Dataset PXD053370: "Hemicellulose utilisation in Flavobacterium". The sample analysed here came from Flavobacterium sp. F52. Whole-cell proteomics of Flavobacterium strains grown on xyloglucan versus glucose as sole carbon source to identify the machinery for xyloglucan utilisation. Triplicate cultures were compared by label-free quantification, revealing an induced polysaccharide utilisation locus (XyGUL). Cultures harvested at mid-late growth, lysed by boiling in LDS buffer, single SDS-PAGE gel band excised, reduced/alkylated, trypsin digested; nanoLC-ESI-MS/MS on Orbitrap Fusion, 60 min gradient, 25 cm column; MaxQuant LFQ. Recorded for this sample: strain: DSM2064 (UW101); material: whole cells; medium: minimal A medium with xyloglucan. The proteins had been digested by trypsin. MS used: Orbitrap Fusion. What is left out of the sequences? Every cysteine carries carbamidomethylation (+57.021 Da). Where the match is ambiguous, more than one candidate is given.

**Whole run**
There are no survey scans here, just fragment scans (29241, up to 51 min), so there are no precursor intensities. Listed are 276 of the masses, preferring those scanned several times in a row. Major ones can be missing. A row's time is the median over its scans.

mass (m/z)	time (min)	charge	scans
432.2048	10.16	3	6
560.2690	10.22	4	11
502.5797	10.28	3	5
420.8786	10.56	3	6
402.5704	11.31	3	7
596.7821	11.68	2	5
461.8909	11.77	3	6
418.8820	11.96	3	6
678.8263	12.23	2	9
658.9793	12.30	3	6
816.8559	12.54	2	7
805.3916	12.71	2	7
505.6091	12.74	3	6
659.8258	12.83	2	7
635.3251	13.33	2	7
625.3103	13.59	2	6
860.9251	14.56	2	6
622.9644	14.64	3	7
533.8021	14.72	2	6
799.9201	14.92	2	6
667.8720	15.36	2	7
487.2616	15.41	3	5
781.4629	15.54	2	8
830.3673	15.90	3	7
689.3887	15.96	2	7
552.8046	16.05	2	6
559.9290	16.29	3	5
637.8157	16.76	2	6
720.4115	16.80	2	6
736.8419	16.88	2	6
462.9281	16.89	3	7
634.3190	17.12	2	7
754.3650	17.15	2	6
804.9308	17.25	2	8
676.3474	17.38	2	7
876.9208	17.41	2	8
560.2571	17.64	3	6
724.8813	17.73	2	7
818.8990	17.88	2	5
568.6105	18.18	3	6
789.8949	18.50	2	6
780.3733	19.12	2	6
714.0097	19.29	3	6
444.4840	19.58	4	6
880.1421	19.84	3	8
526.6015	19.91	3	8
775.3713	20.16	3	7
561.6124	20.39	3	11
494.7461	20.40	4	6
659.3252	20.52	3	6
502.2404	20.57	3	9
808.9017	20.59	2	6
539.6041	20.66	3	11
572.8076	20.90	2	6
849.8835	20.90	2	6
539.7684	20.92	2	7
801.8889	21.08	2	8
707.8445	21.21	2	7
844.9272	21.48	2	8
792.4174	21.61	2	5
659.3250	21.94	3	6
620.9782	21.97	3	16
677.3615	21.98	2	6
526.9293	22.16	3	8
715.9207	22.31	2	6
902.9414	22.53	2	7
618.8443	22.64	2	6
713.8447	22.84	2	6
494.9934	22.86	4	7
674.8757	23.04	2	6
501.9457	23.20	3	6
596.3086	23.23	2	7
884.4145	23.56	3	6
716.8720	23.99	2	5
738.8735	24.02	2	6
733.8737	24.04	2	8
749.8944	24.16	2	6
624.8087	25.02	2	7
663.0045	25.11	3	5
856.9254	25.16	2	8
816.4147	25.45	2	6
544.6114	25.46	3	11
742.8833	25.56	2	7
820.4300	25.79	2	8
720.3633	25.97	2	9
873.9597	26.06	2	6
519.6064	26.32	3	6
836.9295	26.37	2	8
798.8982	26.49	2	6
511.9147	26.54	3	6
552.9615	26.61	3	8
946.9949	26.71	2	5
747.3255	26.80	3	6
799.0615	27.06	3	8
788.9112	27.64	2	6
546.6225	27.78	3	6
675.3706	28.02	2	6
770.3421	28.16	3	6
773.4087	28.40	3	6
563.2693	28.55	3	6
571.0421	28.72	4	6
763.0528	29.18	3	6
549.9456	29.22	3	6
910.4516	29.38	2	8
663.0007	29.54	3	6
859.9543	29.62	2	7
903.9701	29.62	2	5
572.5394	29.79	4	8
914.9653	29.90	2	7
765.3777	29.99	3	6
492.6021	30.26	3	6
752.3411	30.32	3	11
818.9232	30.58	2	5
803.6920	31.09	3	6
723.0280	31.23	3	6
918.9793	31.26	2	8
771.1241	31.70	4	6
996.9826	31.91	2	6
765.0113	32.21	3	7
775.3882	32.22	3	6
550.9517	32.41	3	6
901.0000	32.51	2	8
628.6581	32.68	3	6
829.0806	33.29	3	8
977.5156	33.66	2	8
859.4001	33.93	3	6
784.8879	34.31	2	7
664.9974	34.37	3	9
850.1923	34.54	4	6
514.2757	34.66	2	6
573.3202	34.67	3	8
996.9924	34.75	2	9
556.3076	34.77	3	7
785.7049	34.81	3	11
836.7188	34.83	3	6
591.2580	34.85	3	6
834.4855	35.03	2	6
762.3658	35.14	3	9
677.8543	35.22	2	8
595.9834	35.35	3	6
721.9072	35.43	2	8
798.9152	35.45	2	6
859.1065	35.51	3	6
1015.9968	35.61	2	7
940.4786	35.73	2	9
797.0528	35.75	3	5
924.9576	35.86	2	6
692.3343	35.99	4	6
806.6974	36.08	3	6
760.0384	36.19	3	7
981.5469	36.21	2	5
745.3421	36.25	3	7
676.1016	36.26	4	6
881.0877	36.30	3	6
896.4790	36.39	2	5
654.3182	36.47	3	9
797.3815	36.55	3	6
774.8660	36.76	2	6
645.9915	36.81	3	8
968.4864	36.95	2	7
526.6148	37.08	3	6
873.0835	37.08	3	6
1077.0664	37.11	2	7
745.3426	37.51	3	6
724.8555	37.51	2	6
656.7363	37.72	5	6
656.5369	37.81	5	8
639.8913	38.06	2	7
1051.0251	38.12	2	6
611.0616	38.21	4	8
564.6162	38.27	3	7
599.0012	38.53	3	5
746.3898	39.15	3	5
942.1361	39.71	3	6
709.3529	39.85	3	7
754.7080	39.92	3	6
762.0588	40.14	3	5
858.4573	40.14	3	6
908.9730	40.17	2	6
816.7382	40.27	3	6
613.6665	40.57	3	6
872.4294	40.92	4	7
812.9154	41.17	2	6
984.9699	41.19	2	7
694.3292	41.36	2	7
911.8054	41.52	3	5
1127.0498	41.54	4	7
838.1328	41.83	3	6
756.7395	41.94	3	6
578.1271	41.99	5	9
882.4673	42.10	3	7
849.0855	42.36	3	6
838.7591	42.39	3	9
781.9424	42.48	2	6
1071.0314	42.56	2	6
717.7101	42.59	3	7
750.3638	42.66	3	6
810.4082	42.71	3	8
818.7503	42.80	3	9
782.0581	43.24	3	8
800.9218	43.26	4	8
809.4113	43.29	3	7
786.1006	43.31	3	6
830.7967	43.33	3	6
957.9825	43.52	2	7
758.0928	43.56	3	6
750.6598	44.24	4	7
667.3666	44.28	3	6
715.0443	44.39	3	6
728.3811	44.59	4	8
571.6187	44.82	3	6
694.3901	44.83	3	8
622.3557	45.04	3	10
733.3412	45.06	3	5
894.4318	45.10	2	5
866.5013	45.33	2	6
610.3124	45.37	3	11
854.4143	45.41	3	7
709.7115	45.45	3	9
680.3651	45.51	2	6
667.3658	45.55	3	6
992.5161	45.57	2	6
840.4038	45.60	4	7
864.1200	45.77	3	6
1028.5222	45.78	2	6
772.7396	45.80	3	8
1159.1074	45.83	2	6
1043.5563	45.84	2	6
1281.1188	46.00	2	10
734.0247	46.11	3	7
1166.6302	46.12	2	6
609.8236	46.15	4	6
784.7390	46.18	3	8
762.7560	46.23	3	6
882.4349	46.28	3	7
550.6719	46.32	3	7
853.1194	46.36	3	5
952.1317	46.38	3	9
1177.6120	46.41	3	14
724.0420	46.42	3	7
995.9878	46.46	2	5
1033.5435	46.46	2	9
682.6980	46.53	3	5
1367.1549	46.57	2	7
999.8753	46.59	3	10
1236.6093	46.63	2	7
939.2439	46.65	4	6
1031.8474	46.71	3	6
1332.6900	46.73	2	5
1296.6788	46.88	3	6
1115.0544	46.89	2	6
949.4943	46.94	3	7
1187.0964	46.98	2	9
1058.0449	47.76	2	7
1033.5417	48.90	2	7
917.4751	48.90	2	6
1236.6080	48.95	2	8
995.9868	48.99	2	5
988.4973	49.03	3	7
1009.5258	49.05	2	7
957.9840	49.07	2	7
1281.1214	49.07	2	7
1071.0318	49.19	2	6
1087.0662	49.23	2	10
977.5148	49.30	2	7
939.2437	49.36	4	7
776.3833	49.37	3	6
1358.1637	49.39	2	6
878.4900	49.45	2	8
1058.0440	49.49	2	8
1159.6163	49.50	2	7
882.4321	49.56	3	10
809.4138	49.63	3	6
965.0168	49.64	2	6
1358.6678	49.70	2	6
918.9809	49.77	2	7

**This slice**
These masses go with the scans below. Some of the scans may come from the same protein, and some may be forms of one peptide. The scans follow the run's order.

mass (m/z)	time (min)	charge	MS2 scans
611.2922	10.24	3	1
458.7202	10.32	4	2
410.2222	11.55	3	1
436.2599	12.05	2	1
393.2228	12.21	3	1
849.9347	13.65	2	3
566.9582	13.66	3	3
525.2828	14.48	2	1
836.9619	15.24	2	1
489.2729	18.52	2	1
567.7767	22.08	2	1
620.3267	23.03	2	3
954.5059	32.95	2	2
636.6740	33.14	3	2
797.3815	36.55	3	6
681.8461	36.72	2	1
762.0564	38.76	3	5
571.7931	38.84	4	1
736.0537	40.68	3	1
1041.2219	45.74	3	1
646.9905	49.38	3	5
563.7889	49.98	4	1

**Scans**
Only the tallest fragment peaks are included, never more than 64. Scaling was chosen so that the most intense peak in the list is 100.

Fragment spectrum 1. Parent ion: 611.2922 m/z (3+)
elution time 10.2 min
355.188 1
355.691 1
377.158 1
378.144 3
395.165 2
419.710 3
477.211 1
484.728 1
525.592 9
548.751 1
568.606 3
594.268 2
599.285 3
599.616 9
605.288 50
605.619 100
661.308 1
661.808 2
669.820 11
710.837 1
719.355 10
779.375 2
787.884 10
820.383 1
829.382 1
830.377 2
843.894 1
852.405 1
What each peak is: y5++ at 355.19 | y6++ +E at 419.71 | y8++ +EE at 548.75 | y10++ +NK at 669.82 | y11++ +V at 719.36 | y12++ +H at 787.88 | y12+++ at 525.59 | y13++ +E at 852.41 | y13+++ at 568.61 | b3 +QEH at 395.17 | b13++ at 829.38 | y10-NH3++ at 661.31 | y11-NH3++ at 710.84 | y12-NH3++ at 779.38 | y13-NH3++ at 843.89 | b3-H2O at 377.16 | b4-NH3 at 477.21 | parent-H2O+++ at 605.29 | parent-NH3+++ at 605.62 | y10-NH3++ iso1 at 661.81
Candidate: QEHVNKEEENYTRR
Probability: 99%

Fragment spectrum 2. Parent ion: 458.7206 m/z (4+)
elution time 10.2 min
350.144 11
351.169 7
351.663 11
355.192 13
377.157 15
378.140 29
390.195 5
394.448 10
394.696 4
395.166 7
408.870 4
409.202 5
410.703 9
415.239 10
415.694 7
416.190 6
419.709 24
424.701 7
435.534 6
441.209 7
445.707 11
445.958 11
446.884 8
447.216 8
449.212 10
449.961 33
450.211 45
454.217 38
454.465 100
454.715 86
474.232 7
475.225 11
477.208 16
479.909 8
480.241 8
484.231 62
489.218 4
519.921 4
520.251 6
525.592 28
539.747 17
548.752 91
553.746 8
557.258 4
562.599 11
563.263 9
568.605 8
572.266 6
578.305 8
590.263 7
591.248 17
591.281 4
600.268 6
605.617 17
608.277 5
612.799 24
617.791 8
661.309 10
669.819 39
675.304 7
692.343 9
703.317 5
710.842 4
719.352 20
The same neutral mass as scan 1, at another charge and at about the same time. The peaks in common include scan 1's b3, y5++, y6++, y8++, y10++, y11++, y12+++ and y13+++.
What each peak is: y5++ at 355.19 | y6++ +E at 419.71 | y7++ +E at 484.23 | y8++ +E at 548.75 | y9++ +K at 612.80 | y9+++ at 408.87 | y10++ +N at 669.82 | y10+++ at 446.88 | y11++ +V at 719.35 | y11+++ at 479.91 | y12+++ +H at 525.59 | y12++++ at 394.45 | y13+++ +E at 568.61 | b3 +QEH at 395.17 | b5 +VN at 608.28 | y3-NH3 at 415.24 | y4-NH3 at 578.31 | y5-NH3 at 692.34 | y6-H2O++ at 410.70 | y7-H2O++ at 475.23 | y8-H2O++ at 539.75 | y10-NH3++ at 661.31 | y11-NH3++ at 710.84 | b3-H2O at 377.16 | b3-NH3 at 378.14 | b4-NH3 at 477.21 | b5-H2O at 590.26 | b5-NH3 at 591.25 | b7-NH3++ at 424.70 | b8-NH3++ at 489.22 | parent-H2O++++ at 454.22 | parent-NH3++++ at 454.47 | y12++++ iso1 at 394.70 | y9+++ iso1 at 409.20 | y10+++ iso1 at 447.22 | parent-NH3++++ iso1 at 454.72 | y11+++ iso1 at 480.24
Candidate: QEHVNKEEENYTRR
Probability: 99%

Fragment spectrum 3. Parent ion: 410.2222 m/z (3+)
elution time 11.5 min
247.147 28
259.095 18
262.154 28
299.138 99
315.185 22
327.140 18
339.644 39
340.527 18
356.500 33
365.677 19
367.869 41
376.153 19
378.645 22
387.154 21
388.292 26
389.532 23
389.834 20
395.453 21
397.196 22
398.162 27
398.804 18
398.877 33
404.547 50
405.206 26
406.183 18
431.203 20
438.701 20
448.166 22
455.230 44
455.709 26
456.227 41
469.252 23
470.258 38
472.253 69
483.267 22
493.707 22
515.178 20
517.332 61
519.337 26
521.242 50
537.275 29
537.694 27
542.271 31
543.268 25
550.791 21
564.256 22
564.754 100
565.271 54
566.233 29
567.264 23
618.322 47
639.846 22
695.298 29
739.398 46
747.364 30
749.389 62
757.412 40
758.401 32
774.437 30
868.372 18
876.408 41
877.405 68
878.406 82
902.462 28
What each peak is: y3 +IKK at 388.29 | y4 +E at 517.33 | y6 +QE at 774.44 | y7++ +Y at 469.25 | y8++ +Y at 550.79 | b3 +KYY at 455.23 | y6-NH3 at 757.41 | y8-NH3++ at 542.27 | b4-H2O at 565.27 | b5-NH3 at 695.30 | parent-NH3+++ at 404.55 | int(QEE) at 387.15
Candidate: KYYQEEIKK
Probability: 98%

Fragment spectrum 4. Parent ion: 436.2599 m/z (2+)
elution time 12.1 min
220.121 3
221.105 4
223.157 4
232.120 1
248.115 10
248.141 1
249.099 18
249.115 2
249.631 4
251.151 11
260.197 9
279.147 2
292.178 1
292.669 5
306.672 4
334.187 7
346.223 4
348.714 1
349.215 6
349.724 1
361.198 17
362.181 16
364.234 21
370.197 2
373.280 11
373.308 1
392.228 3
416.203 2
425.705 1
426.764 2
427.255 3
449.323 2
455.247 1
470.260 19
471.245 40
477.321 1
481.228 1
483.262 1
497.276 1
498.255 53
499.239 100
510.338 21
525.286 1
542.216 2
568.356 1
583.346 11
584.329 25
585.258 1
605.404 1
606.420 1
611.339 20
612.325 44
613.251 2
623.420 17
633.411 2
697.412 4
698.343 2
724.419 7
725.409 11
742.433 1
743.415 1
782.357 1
What each peak is: y2 +IK at 260.20 | y3 +I at 373.28 | y4 +H at 510.34 | y5 +L at 623.42 | b2 +[Gln->pyro-Glu]-QH at 249.10 | b3 +L at 362.18 | b4 +H at 499.24 | b5 +I at 612.33 | b6 +I at 725.41 | b4-H2O at 481.23 | a2 at 221.11 | a3 at 334.19 | a4 at 471.25 | a5 at 584.33 | a6 at 697.41 | parent-H2O++ at 427.26 | int(HL) at 251.15 | int(LHI) at 364.23
Candidate: [Gln->pyro-Glu]-QHLHIIK
Probability: 99%

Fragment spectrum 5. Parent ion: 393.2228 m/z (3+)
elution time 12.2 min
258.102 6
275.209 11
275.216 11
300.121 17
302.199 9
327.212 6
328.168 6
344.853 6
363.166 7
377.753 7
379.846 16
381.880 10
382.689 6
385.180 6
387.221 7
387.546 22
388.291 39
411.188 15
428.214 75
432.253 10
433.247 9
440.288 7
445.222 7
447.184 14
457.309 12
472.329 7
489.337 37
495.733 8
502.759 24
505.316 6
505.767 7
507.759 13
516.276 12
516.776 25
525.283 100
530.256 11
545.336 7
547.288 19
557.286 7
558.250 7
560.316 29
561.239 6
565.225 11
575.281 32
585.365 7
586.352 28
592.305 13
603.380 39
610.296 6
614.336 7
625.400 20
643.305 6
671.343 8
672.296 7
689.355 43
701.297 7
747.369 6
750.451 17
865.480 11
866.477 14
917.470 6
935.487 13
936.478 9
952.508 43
What each peak is: y2 +KK at 275.21 | y3 +L at 388.29 | y4 +T at 489.34 | y5 +N at 603.38 | y5++ at 302.20 | y6 +F at 750.45 | y7 +D at 865.48 | y7++ at 433.25 | y8 +S at 952.51 | y9++ +P at 525.28 | b4 at 428.21 | b5 +F at 575.28 | b9++ at 516.28 | y5-H2O at 585.37 | y5-NH3 at 586.35 | y8-NH3 at 935.49 | y9-NH3++ at 516.78 | b4-NH3 at 411.19 | b5-NH3 at 558.25 | b6-NH3 at 672.30 | b9-NH3++ at 507.76 | a5 at 547.29 | parent-H2O+++ at 387.22 | parent-NH3+++ at 387.55 | int(PSD) at 300.12 | int(FNT) at 363.17 | int(PSDF) at 447.18
Candidate: KPSDFNTLKK
Probability: 99%

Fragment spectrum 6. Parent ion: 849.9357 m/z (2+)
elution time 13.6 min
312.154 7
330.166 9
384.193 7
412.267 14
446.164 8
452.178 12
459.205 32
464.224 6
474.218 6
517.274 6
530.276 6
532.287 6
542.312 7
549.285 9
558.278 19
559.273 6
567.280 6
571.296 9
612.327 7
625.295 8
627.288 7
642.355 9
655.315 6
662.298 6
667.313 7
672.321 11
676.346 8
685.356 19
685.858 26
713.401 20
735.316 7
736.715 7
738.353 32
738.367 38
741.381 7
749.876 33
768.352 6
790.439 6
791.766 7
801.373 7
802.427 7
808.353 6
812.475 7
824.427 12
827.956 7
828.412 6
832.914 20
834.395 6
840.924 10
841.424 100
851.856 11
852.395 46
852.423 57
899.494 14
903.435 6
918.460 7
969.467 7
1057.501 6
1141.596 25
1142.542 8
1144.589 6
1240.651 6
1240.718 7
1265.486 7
What each peak is: y3 +HKK at 412.27 | y5 +TE at 642.36 | y6 +A at 713.40 | y7 +V at 812.48 | y8 +S at 899.49 | y10 +NQ at 1141.60 | y10++ at 571.30 | y11 +V at 1240.65 | y12++ +E at 685.36 | y13++ +E at 749.88 | b3 +SLE at 330.17 | b4 +E at 459.21 | b5 +V at 558.28 | b6 +N at 672.32 | b10 at 1057.50 | y11-NH3++ at 612.33 | y12-H2O++ at 676.35 | b3-H2O at 312.15 | b9-NH3 at 969.47 | parent-H2O++ at 840.92 | parent-NH3++ at 841.42 | y12++ iso1 at 685.86
Candidate: SLEEVNQSVATEHKK
Probability: 99%

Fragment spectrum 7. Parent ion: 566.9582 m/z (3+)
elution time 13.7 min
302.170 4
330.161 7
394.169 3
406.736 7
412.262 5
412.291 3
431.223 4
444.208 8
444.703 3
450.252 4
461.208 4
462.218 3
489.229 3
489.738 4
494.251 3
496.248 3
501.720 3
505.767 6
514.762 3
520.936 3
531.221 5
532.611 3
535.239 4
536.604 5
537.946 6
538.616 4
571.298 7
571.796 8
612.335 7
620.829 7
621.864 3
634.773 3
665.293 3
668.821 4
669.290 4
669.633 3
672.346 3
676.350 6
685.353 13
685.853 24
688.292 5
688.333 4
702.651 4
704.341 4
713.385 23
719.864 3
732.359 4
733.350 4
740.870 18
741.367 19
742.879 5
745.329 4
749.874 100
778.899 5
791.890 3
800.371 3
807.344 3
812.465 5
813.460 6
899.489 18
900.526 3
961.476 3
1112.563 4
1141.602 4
The same neutral mass as scan 6, at another charge and at about the same time. Shared peaks include that scan's y3, y6, y7, y8, y10, y10++, y12++ and y13++.
What each peak is: y3 +HKK at 412.26 | y6 +ATE at 713.39 | y7 +V at 812.47 | y7++ at 406.74 | y8 +S at 899.49 | y8++ at 450.25 | y10 +NQ at 1141.60 | y10++ at 571.30 | y11++ +V at 620.83 | y12++ +E at 685.35 | y13++ +E at 749.87 | y14+++ +L at 537.95 | b3 +SLE at 330.16 | b7 at 800.37 | y9-NH3++ at 505.77 | y12-H2O++ at 676.35 | y13-H2O++ at 740.87 | y13-NH3++ at 741.37 | a3 at 302.17 | int(TEHK) at 496.25 | y10++ iso1 at 571.80
Candidate: SLEEVNQSVATEHKK
Probability: 99%

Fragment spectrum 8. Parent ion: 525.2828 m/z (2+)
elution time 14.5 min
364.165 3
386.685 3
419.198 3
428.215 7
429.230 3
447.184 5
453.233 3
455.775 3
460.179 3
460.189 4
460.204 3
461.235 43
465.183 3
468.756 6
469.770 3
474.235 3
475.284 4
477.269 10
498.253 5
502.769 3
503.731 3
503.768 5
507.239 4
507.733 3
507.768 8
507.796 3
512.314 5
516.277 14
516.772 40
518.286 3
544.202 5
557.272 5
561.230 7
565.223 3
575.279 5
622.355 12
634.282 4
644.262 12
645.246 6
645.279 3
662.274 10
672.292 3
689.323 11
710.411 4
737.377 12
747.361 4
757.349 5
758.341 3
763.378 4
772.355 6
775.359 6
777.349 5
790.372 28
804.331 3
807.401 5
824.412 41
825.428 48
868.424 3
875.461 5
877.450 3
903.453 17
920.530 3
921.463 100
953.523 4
Relative to scan 5, this peptide measures about 128.10 Da lighter. Recurring here: that scan's b4 and b5. Shifted by that mass, divided by the ion's charge: that scan's y5 to 475.28 (y4 here), y6 to 622.36 (y5 here), y7 to 737.38 (y6 here), y8 to 824.41 (y7 here), y9++ to 461.24 (y8++ here).
What each peak is: y4 at 475.28 | y5 +F at 622.36 | y6 +D at 737.38 | y7 +S at 824.41 | y8 +P at 921.46 | y8++ at 461.24 | b4 at 428.22 | b5 +F at 575.28 | b6 +N at 689.32 | b7 +T at 790.37 | b8 +L at 903.45 | b5-H2O at 557.27 | b6-NH3 at 672.29 | b7-H2O at 772.36 | b7-H2O++ at 386.69 | a8 at 875.46 | parent-H2O++ at 516.28 | parent-NH3++ at 516.77 | int(PSDF) at 447.18 | int(PSDFN) at 561.23 | int(PSDFNT) at 662.27
Candidate: KPSDFNTLK
Probability: 99%

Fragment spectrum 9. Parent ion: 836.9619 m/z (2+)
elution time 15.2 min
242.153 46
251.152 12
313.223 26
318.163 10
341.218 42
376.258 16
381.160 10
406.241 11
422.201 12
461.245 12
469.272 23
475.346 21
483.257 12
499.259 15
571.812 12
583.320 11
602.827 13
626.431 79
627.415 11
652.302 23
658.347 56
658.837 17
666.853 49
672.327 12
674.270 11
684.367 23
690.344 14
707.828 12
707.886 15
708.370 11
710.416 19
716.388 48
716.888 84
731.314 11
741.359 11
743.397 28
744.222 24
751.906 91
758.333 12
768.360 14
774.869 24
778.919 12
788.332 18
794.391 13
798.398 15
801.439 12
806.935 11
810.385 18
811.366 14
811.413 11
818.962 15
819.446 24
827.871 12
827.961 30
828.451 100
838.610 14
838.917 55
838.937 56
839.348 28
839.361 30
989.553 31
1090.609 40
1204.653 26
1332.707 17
What each peak is: y3 +TKK at 376.26 | y9 at 989.55 | y10 +T at 1090.61 | y11 +N at 1204.65 | y11++ at 602.83 | y12 +Q at 1332.71 | y12++ at 666.85 | y13++ +V at 716.39 | y14++ +A at 751.91 | y15++ +V at 801.44 | b3 +AVA at 242.15 | b4 +V at 341.22 | b5 +Q at 469.27 | b6 +N at 583.32 | b7 +T at 684.37 | b8 +N at 798.40 | y12-NH3++ at 658.35 | y13-NH3++ at 707.89 | y14-NH3++ at 743.40 | a4 at 313.22 | parent-H2O++ at 827.96 | parent-NH3++ at 828.45 | y13++ iso1 at 716.89
Candidate: AVAVQNTNTAEVVTKK
Probability: 99%

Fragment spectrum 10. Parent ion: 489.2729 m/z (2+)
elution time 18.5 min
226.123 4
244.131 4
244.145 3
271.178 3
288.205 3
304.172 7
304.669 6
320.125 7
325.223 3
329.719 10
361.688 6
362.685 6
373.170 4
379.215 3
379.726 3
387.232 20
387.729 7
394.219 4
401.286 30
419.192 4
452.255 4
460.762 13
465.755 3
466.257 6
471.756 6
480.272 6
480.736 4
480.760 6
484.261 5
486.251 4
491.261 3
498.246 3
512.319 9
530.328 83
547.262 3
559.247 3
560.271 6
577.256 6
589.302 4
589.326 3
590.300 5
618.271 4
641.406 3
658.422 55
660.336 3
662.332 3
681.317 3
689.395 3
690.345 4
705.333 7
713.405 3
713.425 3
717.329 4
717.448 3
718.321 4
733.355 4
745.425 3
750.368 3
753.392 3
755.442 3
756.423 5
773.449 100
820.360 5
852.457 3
What each peak is: y2 +IR at 288.21 | y3 +I at 401.29 | y4 +E at 530.33 | y5 +K at 658.42 | y5++ at 329.72 | y6 +D at 773.45 | y6++ at 387.23 | y7++ +F at 460.76 | b3 +GFD at 320.13 | b5 +KE at 577.26 | b6 +I at 690.35 | y2-NH3 at 271.18 | y4-H2O at 512.32 | y6-H2O at 755.44 | y6-NH3 at 756.42 | b5-H2O at 559.25 | parent-H2O++ at 480.27 | parent-NH3++ at 480.76 | int(DKE) at 373.17 | int(DKEI) at 486.25
Candidate: GFDKEIIR
Probability: 99%

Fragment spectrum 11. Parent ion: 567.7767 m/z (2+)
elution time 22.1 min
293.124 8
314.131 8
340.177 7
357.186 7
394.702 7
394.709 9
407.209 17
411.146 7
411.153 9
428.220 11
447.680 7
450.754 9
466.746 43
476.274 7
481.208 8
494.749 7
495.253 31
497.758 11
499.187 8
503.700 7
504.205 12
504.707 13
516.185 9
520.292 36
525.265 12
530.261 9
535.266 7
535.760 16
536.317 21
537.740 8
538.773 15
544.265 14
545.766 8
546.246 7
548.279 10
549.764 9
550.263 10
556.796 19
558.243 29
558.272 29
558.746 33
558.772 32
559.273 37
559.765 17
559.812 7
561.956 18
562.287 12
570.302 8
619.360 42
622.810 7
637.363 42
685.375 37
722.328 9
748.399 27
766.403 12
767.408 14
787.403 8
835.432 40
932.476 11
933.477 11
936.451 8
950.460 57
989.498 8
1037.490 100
What each peak is: y3 +TMR at 407.21 | y4 +L at 520.29 | y5 +V at 619.36 | y6 +E at 748.40 | y7 +S at 835.43 | y8 +D at 950.46 | y9 +S at 1037.49 | b5 at 516.19 | parent-H2O++ at 558.77 | parent-H2O++ iso1 at 559.27
Candidate: PSDSEVLTMR
Probability: 99%

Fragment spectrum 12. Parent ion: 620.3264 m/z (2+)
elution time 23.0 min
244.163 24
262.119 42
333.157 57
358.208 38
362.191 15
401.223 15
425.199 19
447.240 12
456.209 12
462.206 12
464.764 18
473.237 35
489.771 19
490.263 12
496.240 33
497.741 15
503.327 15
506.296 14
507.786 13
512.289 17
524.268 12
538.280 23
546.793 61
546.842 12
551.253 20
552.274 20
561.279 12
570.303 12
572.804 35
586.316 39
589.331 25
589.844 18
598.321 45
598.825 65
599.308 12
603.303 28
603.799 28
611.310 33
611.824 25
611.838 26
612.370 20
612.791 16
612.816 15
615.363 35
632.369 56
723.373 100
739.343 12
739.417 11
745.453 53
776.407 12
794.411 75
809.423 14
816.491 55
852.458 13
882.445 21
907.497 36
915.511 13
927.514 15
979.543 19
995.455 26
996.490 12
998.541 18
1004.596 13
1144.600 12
What each peak is: y2 +PK at 244.16 | y3 +N at 358.21 | y4 +D at 473.24 | y5 +L at 586.32 | y6 +H at 723.37 | y6++ at 362.19 | y7 +A at 794.41 | y8 +L at 907.50 | y9++ +A at 489.77 | y10++ +N at 546.79 | b2 +FN at 262.12 | b3 +A at 333.16 | b8 at 882.45 | b9 +N at 996.49 | y4-NH3 at 456.21 | y7-H2O at 776.41 | parent-NH3++ at 611.82
Candidate: FNALAHLDNPK
Probability: 99%

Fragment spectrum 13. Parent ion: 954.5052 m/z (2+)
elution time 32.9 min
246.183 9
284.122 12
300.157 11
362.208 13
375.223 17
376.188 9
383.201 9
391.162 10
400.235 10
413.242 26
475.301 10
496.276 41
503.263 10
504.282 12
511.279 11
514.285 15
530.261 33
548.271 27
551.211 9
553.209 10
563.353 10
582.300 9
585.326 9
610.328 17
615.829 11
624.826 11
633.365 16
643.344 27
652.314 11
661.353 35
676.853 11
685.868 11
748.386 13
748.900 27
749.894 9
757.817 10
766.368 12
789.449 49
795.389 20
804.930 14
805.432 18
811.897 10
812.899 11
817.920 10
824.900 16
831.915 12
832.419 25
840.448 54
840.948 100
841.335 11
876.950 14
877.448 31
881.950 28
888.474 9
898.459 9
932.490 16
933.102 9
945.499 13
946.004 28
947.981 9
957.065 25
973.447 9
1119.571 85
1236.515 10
What each peak is: y2 +VK at 246.18 | y3 +E at 375.22 | y7 at 795.39 | y10 +PQV at 1119.57 | y13++ +TFK at 748.39 | y14++ +L at 804.93 | y15++ +A at 840.45 | b3 +IDA at 300.16 | b4 +L at 413.24 | b5 +T at 514.29 | b6 +F at 661.35 | b7 +K at 789.45 | b13++ at 685.87 | b15++ +YE at 831.92 | y11-NH3++ at 615.83 | b5-H2O at 496.28 | b6-H2O at 643.34 | b13-H2O++ at 676.85 | parent-H2O++ at 945.50 | parent-NH3++ at 946.00 | int(LTF) at 362.21 | y14++ iso1 at 805.43 | y15++ iso1 at 840.95
Candidate: IDALTFKPQVGEAYEVK
Probability: 99%

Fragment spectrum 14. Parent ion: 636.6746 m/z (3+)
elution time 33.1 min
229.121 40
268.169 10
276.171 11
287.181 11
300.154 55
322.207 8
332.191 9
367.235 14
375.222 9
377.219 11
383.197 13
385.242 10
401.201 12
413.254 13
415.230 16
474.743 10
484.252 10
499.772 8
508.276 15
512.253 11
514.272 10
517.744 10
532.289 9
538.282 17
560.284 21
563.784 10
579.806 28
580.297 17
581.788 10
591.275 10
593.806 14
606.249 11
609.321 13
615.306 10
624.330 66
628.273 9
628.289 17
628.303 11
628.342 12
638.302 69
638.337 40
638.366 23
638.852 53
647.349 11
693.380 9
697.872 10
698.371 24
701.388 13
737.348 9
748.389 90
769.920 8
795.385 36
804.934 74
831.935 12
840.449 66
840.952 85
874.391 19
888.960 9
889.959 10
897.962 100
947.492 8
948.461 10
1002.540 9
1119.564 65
The same neutral mass as scan 13, in a different charge state and at about the same time. The peaks in common include that scan's b3, y3, y7, y10, y13++, y14++ and y15++.
What each peak is: y3 +EVK at 375.22 | y4 +Y at 538.28 | y5 +A at 609.32 | y7 +GE at 795.39 | y10 +PQV at 1119.56 | y10++ at 560.28 | y11++ +K at 624.33 | y12++ +F at 697.87 | y13++ +T at 748.39 | y14++ +L at 804.93 | y15++ +A at 840.45 | y16++ +D at 897.96 | b3 +IDA at 300.15 | y16-H2O++ at 888.96 | int(FK) at 276.17 | int(TFK) at 377.22 | int(DALT) at 401.20 | y15++ iso1 at 840.95
Candidate: IDALTFKPQVGEAYEVK
Probability: 99%

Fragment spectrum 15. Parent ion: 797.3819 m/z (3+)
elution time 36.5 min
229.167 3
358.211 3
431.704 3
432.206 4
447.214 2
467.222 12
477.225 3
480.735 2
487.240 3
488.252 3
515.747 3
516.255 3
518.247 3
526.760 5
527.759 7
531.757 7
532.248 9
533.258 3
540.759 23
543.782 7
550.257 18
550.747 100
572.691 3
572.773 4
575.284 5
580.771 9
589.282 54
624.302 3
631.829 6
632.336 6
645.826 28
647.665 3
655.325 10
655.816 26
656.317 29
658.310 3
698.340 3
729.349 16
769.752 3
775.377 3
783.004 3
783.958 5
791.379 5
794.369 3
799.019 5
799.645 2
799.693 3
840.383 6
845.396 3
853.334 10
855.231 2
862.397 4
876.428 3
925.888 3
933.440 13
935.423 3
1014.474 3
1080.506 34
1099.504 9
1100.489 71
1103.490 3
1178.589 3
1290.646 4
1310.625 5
What each peak is: y4 at 477.23 | y5 +F at 624.30 | y7 +SE at 840.38 | y9 +PY at 1100.49 | y9++ at 550.75 | y11 +PI at 1310.63 | y11++ at 655.82 | y12++ +F at 729.35 | b8 at 862.40 | b8++ at 431.70 | b9 +A at 933.44 | b9++ at 467.22 | b10 +F at 1080.51 | b10++ at 540.76 | b11++ +P at 589.28 | b12 +I at 1290.65 | b12++ at 645.83 | b18++ at 1014.47 | b10-H2O++ at 531.76 | b10-NH3++ at 532.25 | b11-NH3++ at 580.77 | parent-H2O+++ at 791.38 | int(FPI) at 358.21 | y11++ iso1 at 656.32
Candidate: GFTANKNEAFPIPYSEFNN[Deamidated]TK
Probability: 55%
Runners-up: GFTANKNEAFPIPYSEFN[Deamidated]NTK (25%)

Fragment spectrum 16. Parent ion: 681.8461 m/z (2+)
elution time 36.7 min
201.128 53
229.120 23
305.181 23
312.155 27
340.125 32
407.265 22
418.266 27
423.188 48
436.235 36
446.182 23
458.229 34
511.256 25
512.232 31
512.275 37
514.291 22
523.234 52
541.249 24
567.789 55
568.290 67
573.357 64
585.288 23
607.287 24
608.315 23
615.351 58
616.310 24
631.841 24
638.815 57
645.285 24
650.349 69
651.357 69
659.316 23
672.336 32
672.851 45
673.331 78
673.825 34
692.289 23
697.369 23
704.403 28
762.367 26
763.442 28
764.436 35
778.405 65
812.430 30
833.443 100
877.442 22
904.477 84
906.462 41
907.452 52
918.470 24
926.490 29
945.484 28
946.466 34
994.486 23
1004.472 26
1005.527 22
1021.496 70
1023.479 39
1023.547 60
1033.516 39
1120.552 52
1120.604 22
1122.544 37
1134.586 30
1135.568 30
What each peak is: y5 at 573.36 | y6 +M at 704.40 | y7 +E at 833.44 | y8 +A at 904.48 | y9 +E at 1033.52 | y10 +S at 1120.55 | y11-H2O++ at 608.32 | b3-H2O at 312.16 | b5-H2O at 512.23 | parent-NH3++ at 673.33
Candidate: EISEAEMIEAIK
Probability: 99%

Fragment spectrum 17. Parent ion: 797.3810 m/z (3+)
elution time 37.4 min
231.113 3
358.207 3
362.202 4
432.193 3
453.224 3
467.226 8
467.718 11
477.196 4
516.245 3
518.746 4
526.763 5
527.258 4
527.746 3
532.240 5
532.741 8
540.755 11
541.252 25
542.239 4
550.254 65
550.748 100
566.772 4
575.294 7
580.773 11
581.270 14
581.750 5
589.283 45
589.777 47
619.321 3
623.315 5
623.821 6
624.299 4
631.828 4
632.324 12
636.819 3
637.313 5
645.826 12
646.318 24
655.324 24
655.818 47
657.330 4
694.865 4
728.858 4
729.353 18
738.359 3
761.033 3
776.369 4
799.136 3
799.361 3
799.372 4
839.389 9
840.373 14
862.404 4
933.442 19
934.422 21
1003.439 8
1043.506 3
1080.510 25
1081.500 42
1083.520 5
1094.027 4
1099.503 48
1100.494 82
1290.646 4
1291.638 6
What each peak is: y3 +NTK at 362.20 | y5 +FN[Deamidated] at 624.30 | y7 +SE at 840.37 | y8 +Y at 1003.44 | y9 +P at 1100.49 | y9++ at 550.75 | y11++ +PI at 655.82 | y12++ +F at 729.35 | b6 at 619.32 | b8 +NE at 862.40 | b9 +A at 933.44 | b9++ at 467.23 | b10 +F at 1080.51 | b10++ at 540.76 | b11++ +P at 589.28 | b12 +I at 1290.65 | b12++ at 645.83 | y9-NH3++ at 542.24 | b10-NH3++ at 532.24 | b11-NH3++ at 580.77 | b12-H2O++ at 636.82 | b12-NH3++ at 637.31 | int(PYSE) at 477.20 | b11-NH3++ iso1 at 581.27 | b12 iso1 at 1291.64
Candidate: GFTANKNEAFPIPYSEFN[Deamidated]NTK
Probability: 75%
Runners-up: GFTANKNEAFPIPYSEFNN[Deamidated]TK (5%)

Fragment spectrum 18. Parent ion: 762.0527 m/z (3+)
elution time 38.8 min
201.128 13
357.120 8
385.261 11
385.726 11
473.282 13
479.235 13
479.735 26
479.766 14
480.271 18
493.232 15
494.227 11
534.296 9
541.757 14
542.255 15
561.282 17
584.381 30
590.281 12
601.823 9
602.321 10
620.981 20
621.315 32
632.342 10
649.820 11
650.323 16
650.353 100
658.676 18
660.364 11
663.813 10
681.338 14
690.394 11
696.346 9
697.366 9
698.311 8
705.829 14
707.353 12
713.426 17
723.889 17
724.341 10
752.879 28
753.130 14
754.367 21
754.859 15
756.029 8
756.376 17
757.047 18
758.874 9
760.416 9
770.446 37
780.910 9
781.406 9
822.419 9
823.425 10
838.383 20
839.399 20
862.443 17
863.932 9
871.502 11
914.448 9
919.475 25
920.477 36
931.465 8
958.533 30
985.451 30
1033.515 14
What each peak is: y3 +PLR at 385.26 | y5 +AK at 584.38 | y6 +E at 713.43 | y7 +G at 770.45 | y7++ at 385.73 | y8 +T at 871.50 | y9 +S at 958.53 | y9++ at 479.77 | y11++ +PF at 601.82 | y12++ +P at 650.35 | y13++ +F at 723.89 | y14++ +N at 780.91 | y15++ +Y at 862.44 | y16+++ +H at 620.98 | y17+++ +L at 658.68 | b4 at 561.28 | b5 +Y at 724.34 | b6 +N at 838.38 | b7 +F at 985.45 | b7++ at 493.23 | b8++ +P at 541.76 | b9++ +P at 590.28 | b10++ +F at 663.81 | a5 at 696.35 | parent-NH3+++ at 756.38 | b8++ iso1 at 542.26 | y11++ iso1 at 602.32 | y16+++ iso1 at 621.32 | y14++ iso1 at 781.41
Candidate: FYLHYNFPPFSTGEAKPLR
Probability: 99%
Looks chimeric with: DIMQNPYWAINR [z=2] - y4 at 473.28 | y6 at 822.42 | y7 at 919.48 | y8 at 1033.52

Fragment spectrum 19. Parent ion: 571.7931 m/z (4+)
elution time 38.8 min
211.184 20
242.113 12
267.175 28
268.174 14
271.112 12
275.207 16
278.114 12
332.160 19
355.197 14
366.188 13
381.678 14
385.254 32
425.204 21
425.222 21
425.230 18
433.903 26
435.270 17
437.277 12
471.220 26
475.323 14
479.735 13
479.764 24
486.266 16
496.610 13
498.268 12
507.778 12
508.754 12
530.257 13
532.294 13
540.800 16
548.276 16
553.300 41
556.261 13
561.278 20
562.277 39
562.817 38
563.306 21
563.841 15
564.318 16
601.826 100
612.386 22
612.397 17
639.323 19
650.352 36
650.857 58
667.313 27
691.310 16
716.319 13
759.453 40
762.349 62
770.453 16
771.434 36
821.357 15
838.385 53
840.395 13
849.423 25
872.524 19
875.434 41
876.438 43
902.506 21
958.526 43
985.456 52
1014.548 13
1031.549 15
The same neutral mass as scan 18, in a different charge state and at about the same time. Recurring here: scan 18's b6, b7, y3, y7, y9, y9++, y11++ and y12++.
What each peak is: y3 +PLR at 385.25 | y7 at 770.45 | y9 +ST at 958.53 | y9++ at 479.76 | y10++ +F at 553.30 | y11++ +P at 601.83 | y12++ +P at 650.35 | y12+++ at 433.90 | b4 at 561.28 | b6 +YN at 838.39 | b7 +F at 985.46 | b6-NH3 at 821.36 | int(PFS) at 332.16 | int(PPFST) at 530.26 | y12++ iso1 at 650.86
Candidate: FYLHYNFPPFSTGEAKPLR
Probability: 90%

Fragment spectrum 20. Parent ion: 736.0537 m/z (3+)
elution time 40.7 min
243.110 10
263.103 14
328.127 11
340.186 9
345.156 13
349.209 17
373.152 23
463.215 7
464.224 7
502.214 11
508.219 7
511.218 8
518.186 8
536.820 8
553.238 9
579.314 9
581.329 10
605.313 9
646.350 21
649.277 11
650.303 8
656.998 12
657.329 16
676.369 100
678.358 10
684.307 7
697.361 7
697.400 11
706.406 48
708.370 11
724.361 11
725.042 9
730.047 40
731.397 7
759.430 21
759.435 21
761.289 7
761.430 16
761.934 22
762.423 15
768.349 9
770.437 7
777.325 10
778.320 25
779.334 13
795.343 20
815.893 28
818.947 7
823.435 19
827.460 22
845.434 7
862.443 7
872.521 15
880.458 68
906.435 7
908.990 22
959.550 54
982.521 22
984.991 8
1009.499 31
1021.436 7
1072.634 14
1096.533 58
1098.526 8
What each peak is: y5 at 646.35 | y6 +L at 759.44 | y7 +L at 872.52 | y8 +S at 959.55 | y9 +I at 1072.63 | y9++ at 536.82 | y12++ +PEI at 706.41 | y13++ +Q at 770.44 | y14++ +N at 827.46 | y15++ +Y at 908.99 | y16++ +F at 982.52 | b2 +QN at 243.11 | b4 +FY at 553.24 | b6 +NQ at 795.34 | b8 +PE at 1021.44 | y12-H2O++ at 697.40 | y13-H2O++ at 761.43 | y13-NH3++ at 761.93 | y14-NH3++ at 818.95 | b3-NH3 at 373.15 | b5-H2O at 649.28 | b6-H2O at 777.33 | b6-NH3 at 778.32 | parent-H2O+++ at 730.05 | int(PEI) at 340.19
Candidate: QNFYNQPEIISLLEQNKK
Probability: 99%

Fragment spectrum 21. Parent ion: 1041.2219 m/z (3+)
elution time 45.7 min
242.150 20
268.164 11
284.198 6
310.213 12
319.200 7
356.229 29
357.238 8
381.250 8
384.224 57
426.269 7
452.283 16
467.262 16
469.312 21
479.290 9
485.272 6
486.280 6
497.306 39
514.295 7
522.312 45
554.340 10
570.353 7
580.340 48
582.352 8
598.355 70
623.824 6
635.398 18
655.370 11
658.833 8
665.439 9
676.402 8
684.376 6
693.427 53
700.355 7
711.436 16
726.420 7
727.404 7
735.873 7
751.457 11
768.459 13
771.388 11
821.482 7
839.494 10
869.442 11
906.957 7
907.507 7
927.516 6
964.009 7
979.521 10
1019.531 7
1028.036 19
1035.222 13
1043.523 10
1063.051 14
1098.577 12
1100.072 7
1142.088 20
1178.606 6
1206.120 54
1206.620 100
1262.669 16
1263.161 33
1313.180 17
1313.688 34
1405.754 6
What each peak is: y4 at 522.31 | y5 +L at 635.40 | y8 +SNA at 907.51 | y17++ at 906.96 | y20++ +AQI at 1063.05 | y21++ +A at 1098.58 | y22++ +S at 1142.09 | y24++ +GA at 1206.12 | y25++ +L at 1262.67 | y26++ +T at 1313.18 | b3 +GIA at 242.15 | b5 +AA at 384.22 | b6 +L at 497.31 | b7 +T at 598.36 | b8 +L at 711.44 | b9 +G at 768.46 | b10 +A at 839.49 | y9-NH3 at 1019.53 | y16-H2O++ at 869.44 | b6-H2O at 479.29 | b7-H2O at 580.34 | b8-H2O at 693.43 | b10-H2O at 821.48 | a5 at 356.23 | a6 at 469.31 | parent-H2O+++ at 1035.22 | y24++ iso1 at 1206.62 | y25++ iso1 at 1263.16 | y26++ iso1 at 1313.69
Candidate: GIAAALTLGASAAQIGTAFLATDESNALPIHR
Probability: 90%

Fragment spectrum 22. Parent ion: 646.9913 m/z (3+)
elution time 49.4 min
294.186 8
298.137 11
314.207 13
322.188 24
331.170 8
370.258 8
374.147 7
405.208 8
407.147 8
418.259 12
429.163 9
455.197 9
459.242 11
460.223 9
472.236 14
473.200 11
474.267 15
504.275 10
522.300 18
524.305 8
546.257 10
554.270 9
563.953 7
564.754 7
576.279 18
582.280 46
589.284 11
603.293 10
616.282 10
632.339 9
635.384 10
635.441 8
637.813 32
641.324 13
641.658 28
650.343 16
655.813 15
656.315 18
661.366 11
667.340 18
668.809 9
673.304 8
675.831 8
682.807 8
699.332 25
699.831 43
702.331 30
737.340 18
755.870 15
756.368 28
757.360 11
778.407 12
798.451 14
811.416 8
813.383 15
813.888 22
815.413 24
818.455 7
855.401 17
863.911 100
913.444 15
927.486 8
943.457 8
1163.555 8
What each peak is: y2 +FR at 322.19 | y3 +H at 459.24 | y5 +NE at 702.33 | y6 +I at 815.41 | y7++ +Q at 472.24 | y9 +GY at 1163.56 | y9++ at 582.28 | y10++ +F at 655.81 | y11++ +S at 699.33 | y12++ +L at 755.87 | y13++ +D at 813.38 | y14++ +T at 863.91 | y14+++ at 576.28 | y15++ +V at 913.44 | b3 +LVT at 314.21 | y14-NH3++ at 855.40 | b5-H2O at 524.31 | parent-NH3+++ at 641.32 | parent-NH3+++ iso1 at 641.66 | y10++ iso1 at 656.32 | y13++ iso1 at 813.89
Candidate: LVTDLSFGYQINEHFR
Probability: 99%

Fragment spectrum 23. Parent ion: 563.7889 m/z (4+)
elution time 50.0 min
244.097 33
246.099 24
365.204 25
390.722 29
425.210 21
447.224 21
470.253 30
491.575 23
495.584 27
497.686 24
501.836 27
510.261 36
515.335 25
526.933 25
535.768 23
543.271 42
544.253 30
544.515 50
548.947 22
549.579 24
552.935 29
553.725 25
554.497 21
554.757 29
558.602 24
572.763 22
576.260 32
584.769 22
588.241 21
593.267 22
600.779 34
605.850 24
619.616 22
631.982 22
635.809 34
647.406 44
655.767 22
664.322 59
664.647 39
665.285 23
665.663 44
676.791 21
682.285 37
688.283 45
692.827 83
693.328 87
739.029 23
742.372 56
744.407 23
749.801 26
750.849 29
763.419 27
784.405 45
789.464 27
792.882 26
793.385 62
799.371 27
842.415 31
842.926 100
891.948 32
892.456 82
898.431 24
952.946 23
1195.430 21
What each peak is: y7 at 784.41 | y10++ +WHY at 635.81 | y11++ +N at 692.83 | y12++ +V at 742.37 | y13++ +T at 792.88 | y14++ +V at 842.42 | y15++ +V at 891.95 | b4 at 470.25 | y11++ iso1 at 693.33
Candidate: IINEVVTVNWHYHTSGLNR
Probability: 90%

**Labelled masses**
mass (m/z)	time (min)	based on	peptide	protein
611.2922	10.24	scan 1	QEHVNKEEENYTRR	-
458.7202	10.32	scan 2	QEHVNKEEENYTRR	-
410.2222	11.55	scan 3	KYYQEEIKK	Septum formation initiator (A0A444W4F0)
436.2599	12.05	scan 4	[Gln->pyro-Glu]-QHLHIIK	-
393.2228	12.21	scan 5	KPSDFNTLKK	Response regulator rcp1 (A0AAC9CXH5)
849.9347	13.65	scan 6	SLEEVNQSVATEHKK	-
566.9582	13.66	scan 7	SLEEVNQSVATEHKK	-
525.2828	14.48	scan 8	KPSDFNTLK	Response regulator rcp1 (A0AAC9CXH5)
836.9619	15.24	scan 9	AVAVQNTNTAEVVTKK	-
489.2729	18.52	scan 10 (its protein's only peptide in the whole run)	GFDKEIIR	DUF4265 domain-containing protein (A0ABY0LN73) (rests on one peptide)
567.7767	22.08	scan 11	PSDSEVLTMR	pnp
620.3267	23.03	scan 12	FNALAHLDNPK	DUF1852 domain containing protein (A0AAC9D0V7)
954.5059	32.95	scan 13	IDALTFKPQVGEAYEVK	pnp
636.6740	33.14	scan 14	IDALTFKPQVGEAYEVK	pnp
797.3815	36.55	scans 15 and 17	GFTANKNEAFPIPYSEFN[Deamidated]NTK (uncertain)	-
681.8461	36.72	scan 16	EISEAEMIEAIK	a variant or close relative of pnp
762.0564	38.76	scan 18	FYLHYNFPPFSTGEAKPLR	pnp
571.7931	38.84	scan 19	FYLHYNFPPFSTGEAKPLR	pnp
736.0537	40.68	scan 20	QNFYNQPEIISLLEQNKK	-
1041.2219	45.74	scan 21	GIAAALTLGASAAQIGTAFLATDESNALPIHR	-
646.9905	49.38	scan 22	LVTDLSFGYQINEHFR	-
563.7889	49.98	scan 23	IINEVVTVNWHYHTSGLNR	Response regulator rcp1 (A0AAC9CXH5)

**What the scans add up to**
- Scans 5, 8 and 23: 3 peptides of Response regulator rcp1 (rcp1_1, A0AAC9CXH5, Flavobacterium anhuiense). These scans cover residues 113-141 of its 149 residues.
- Scans 11, 13, 14, 16, 18 and 19: 4 peptides of Polyribonucleotide nucleotidyltransferase (pnp, A0AAC9CYT4, Flavobacterium anhuiense) or of its close relatives.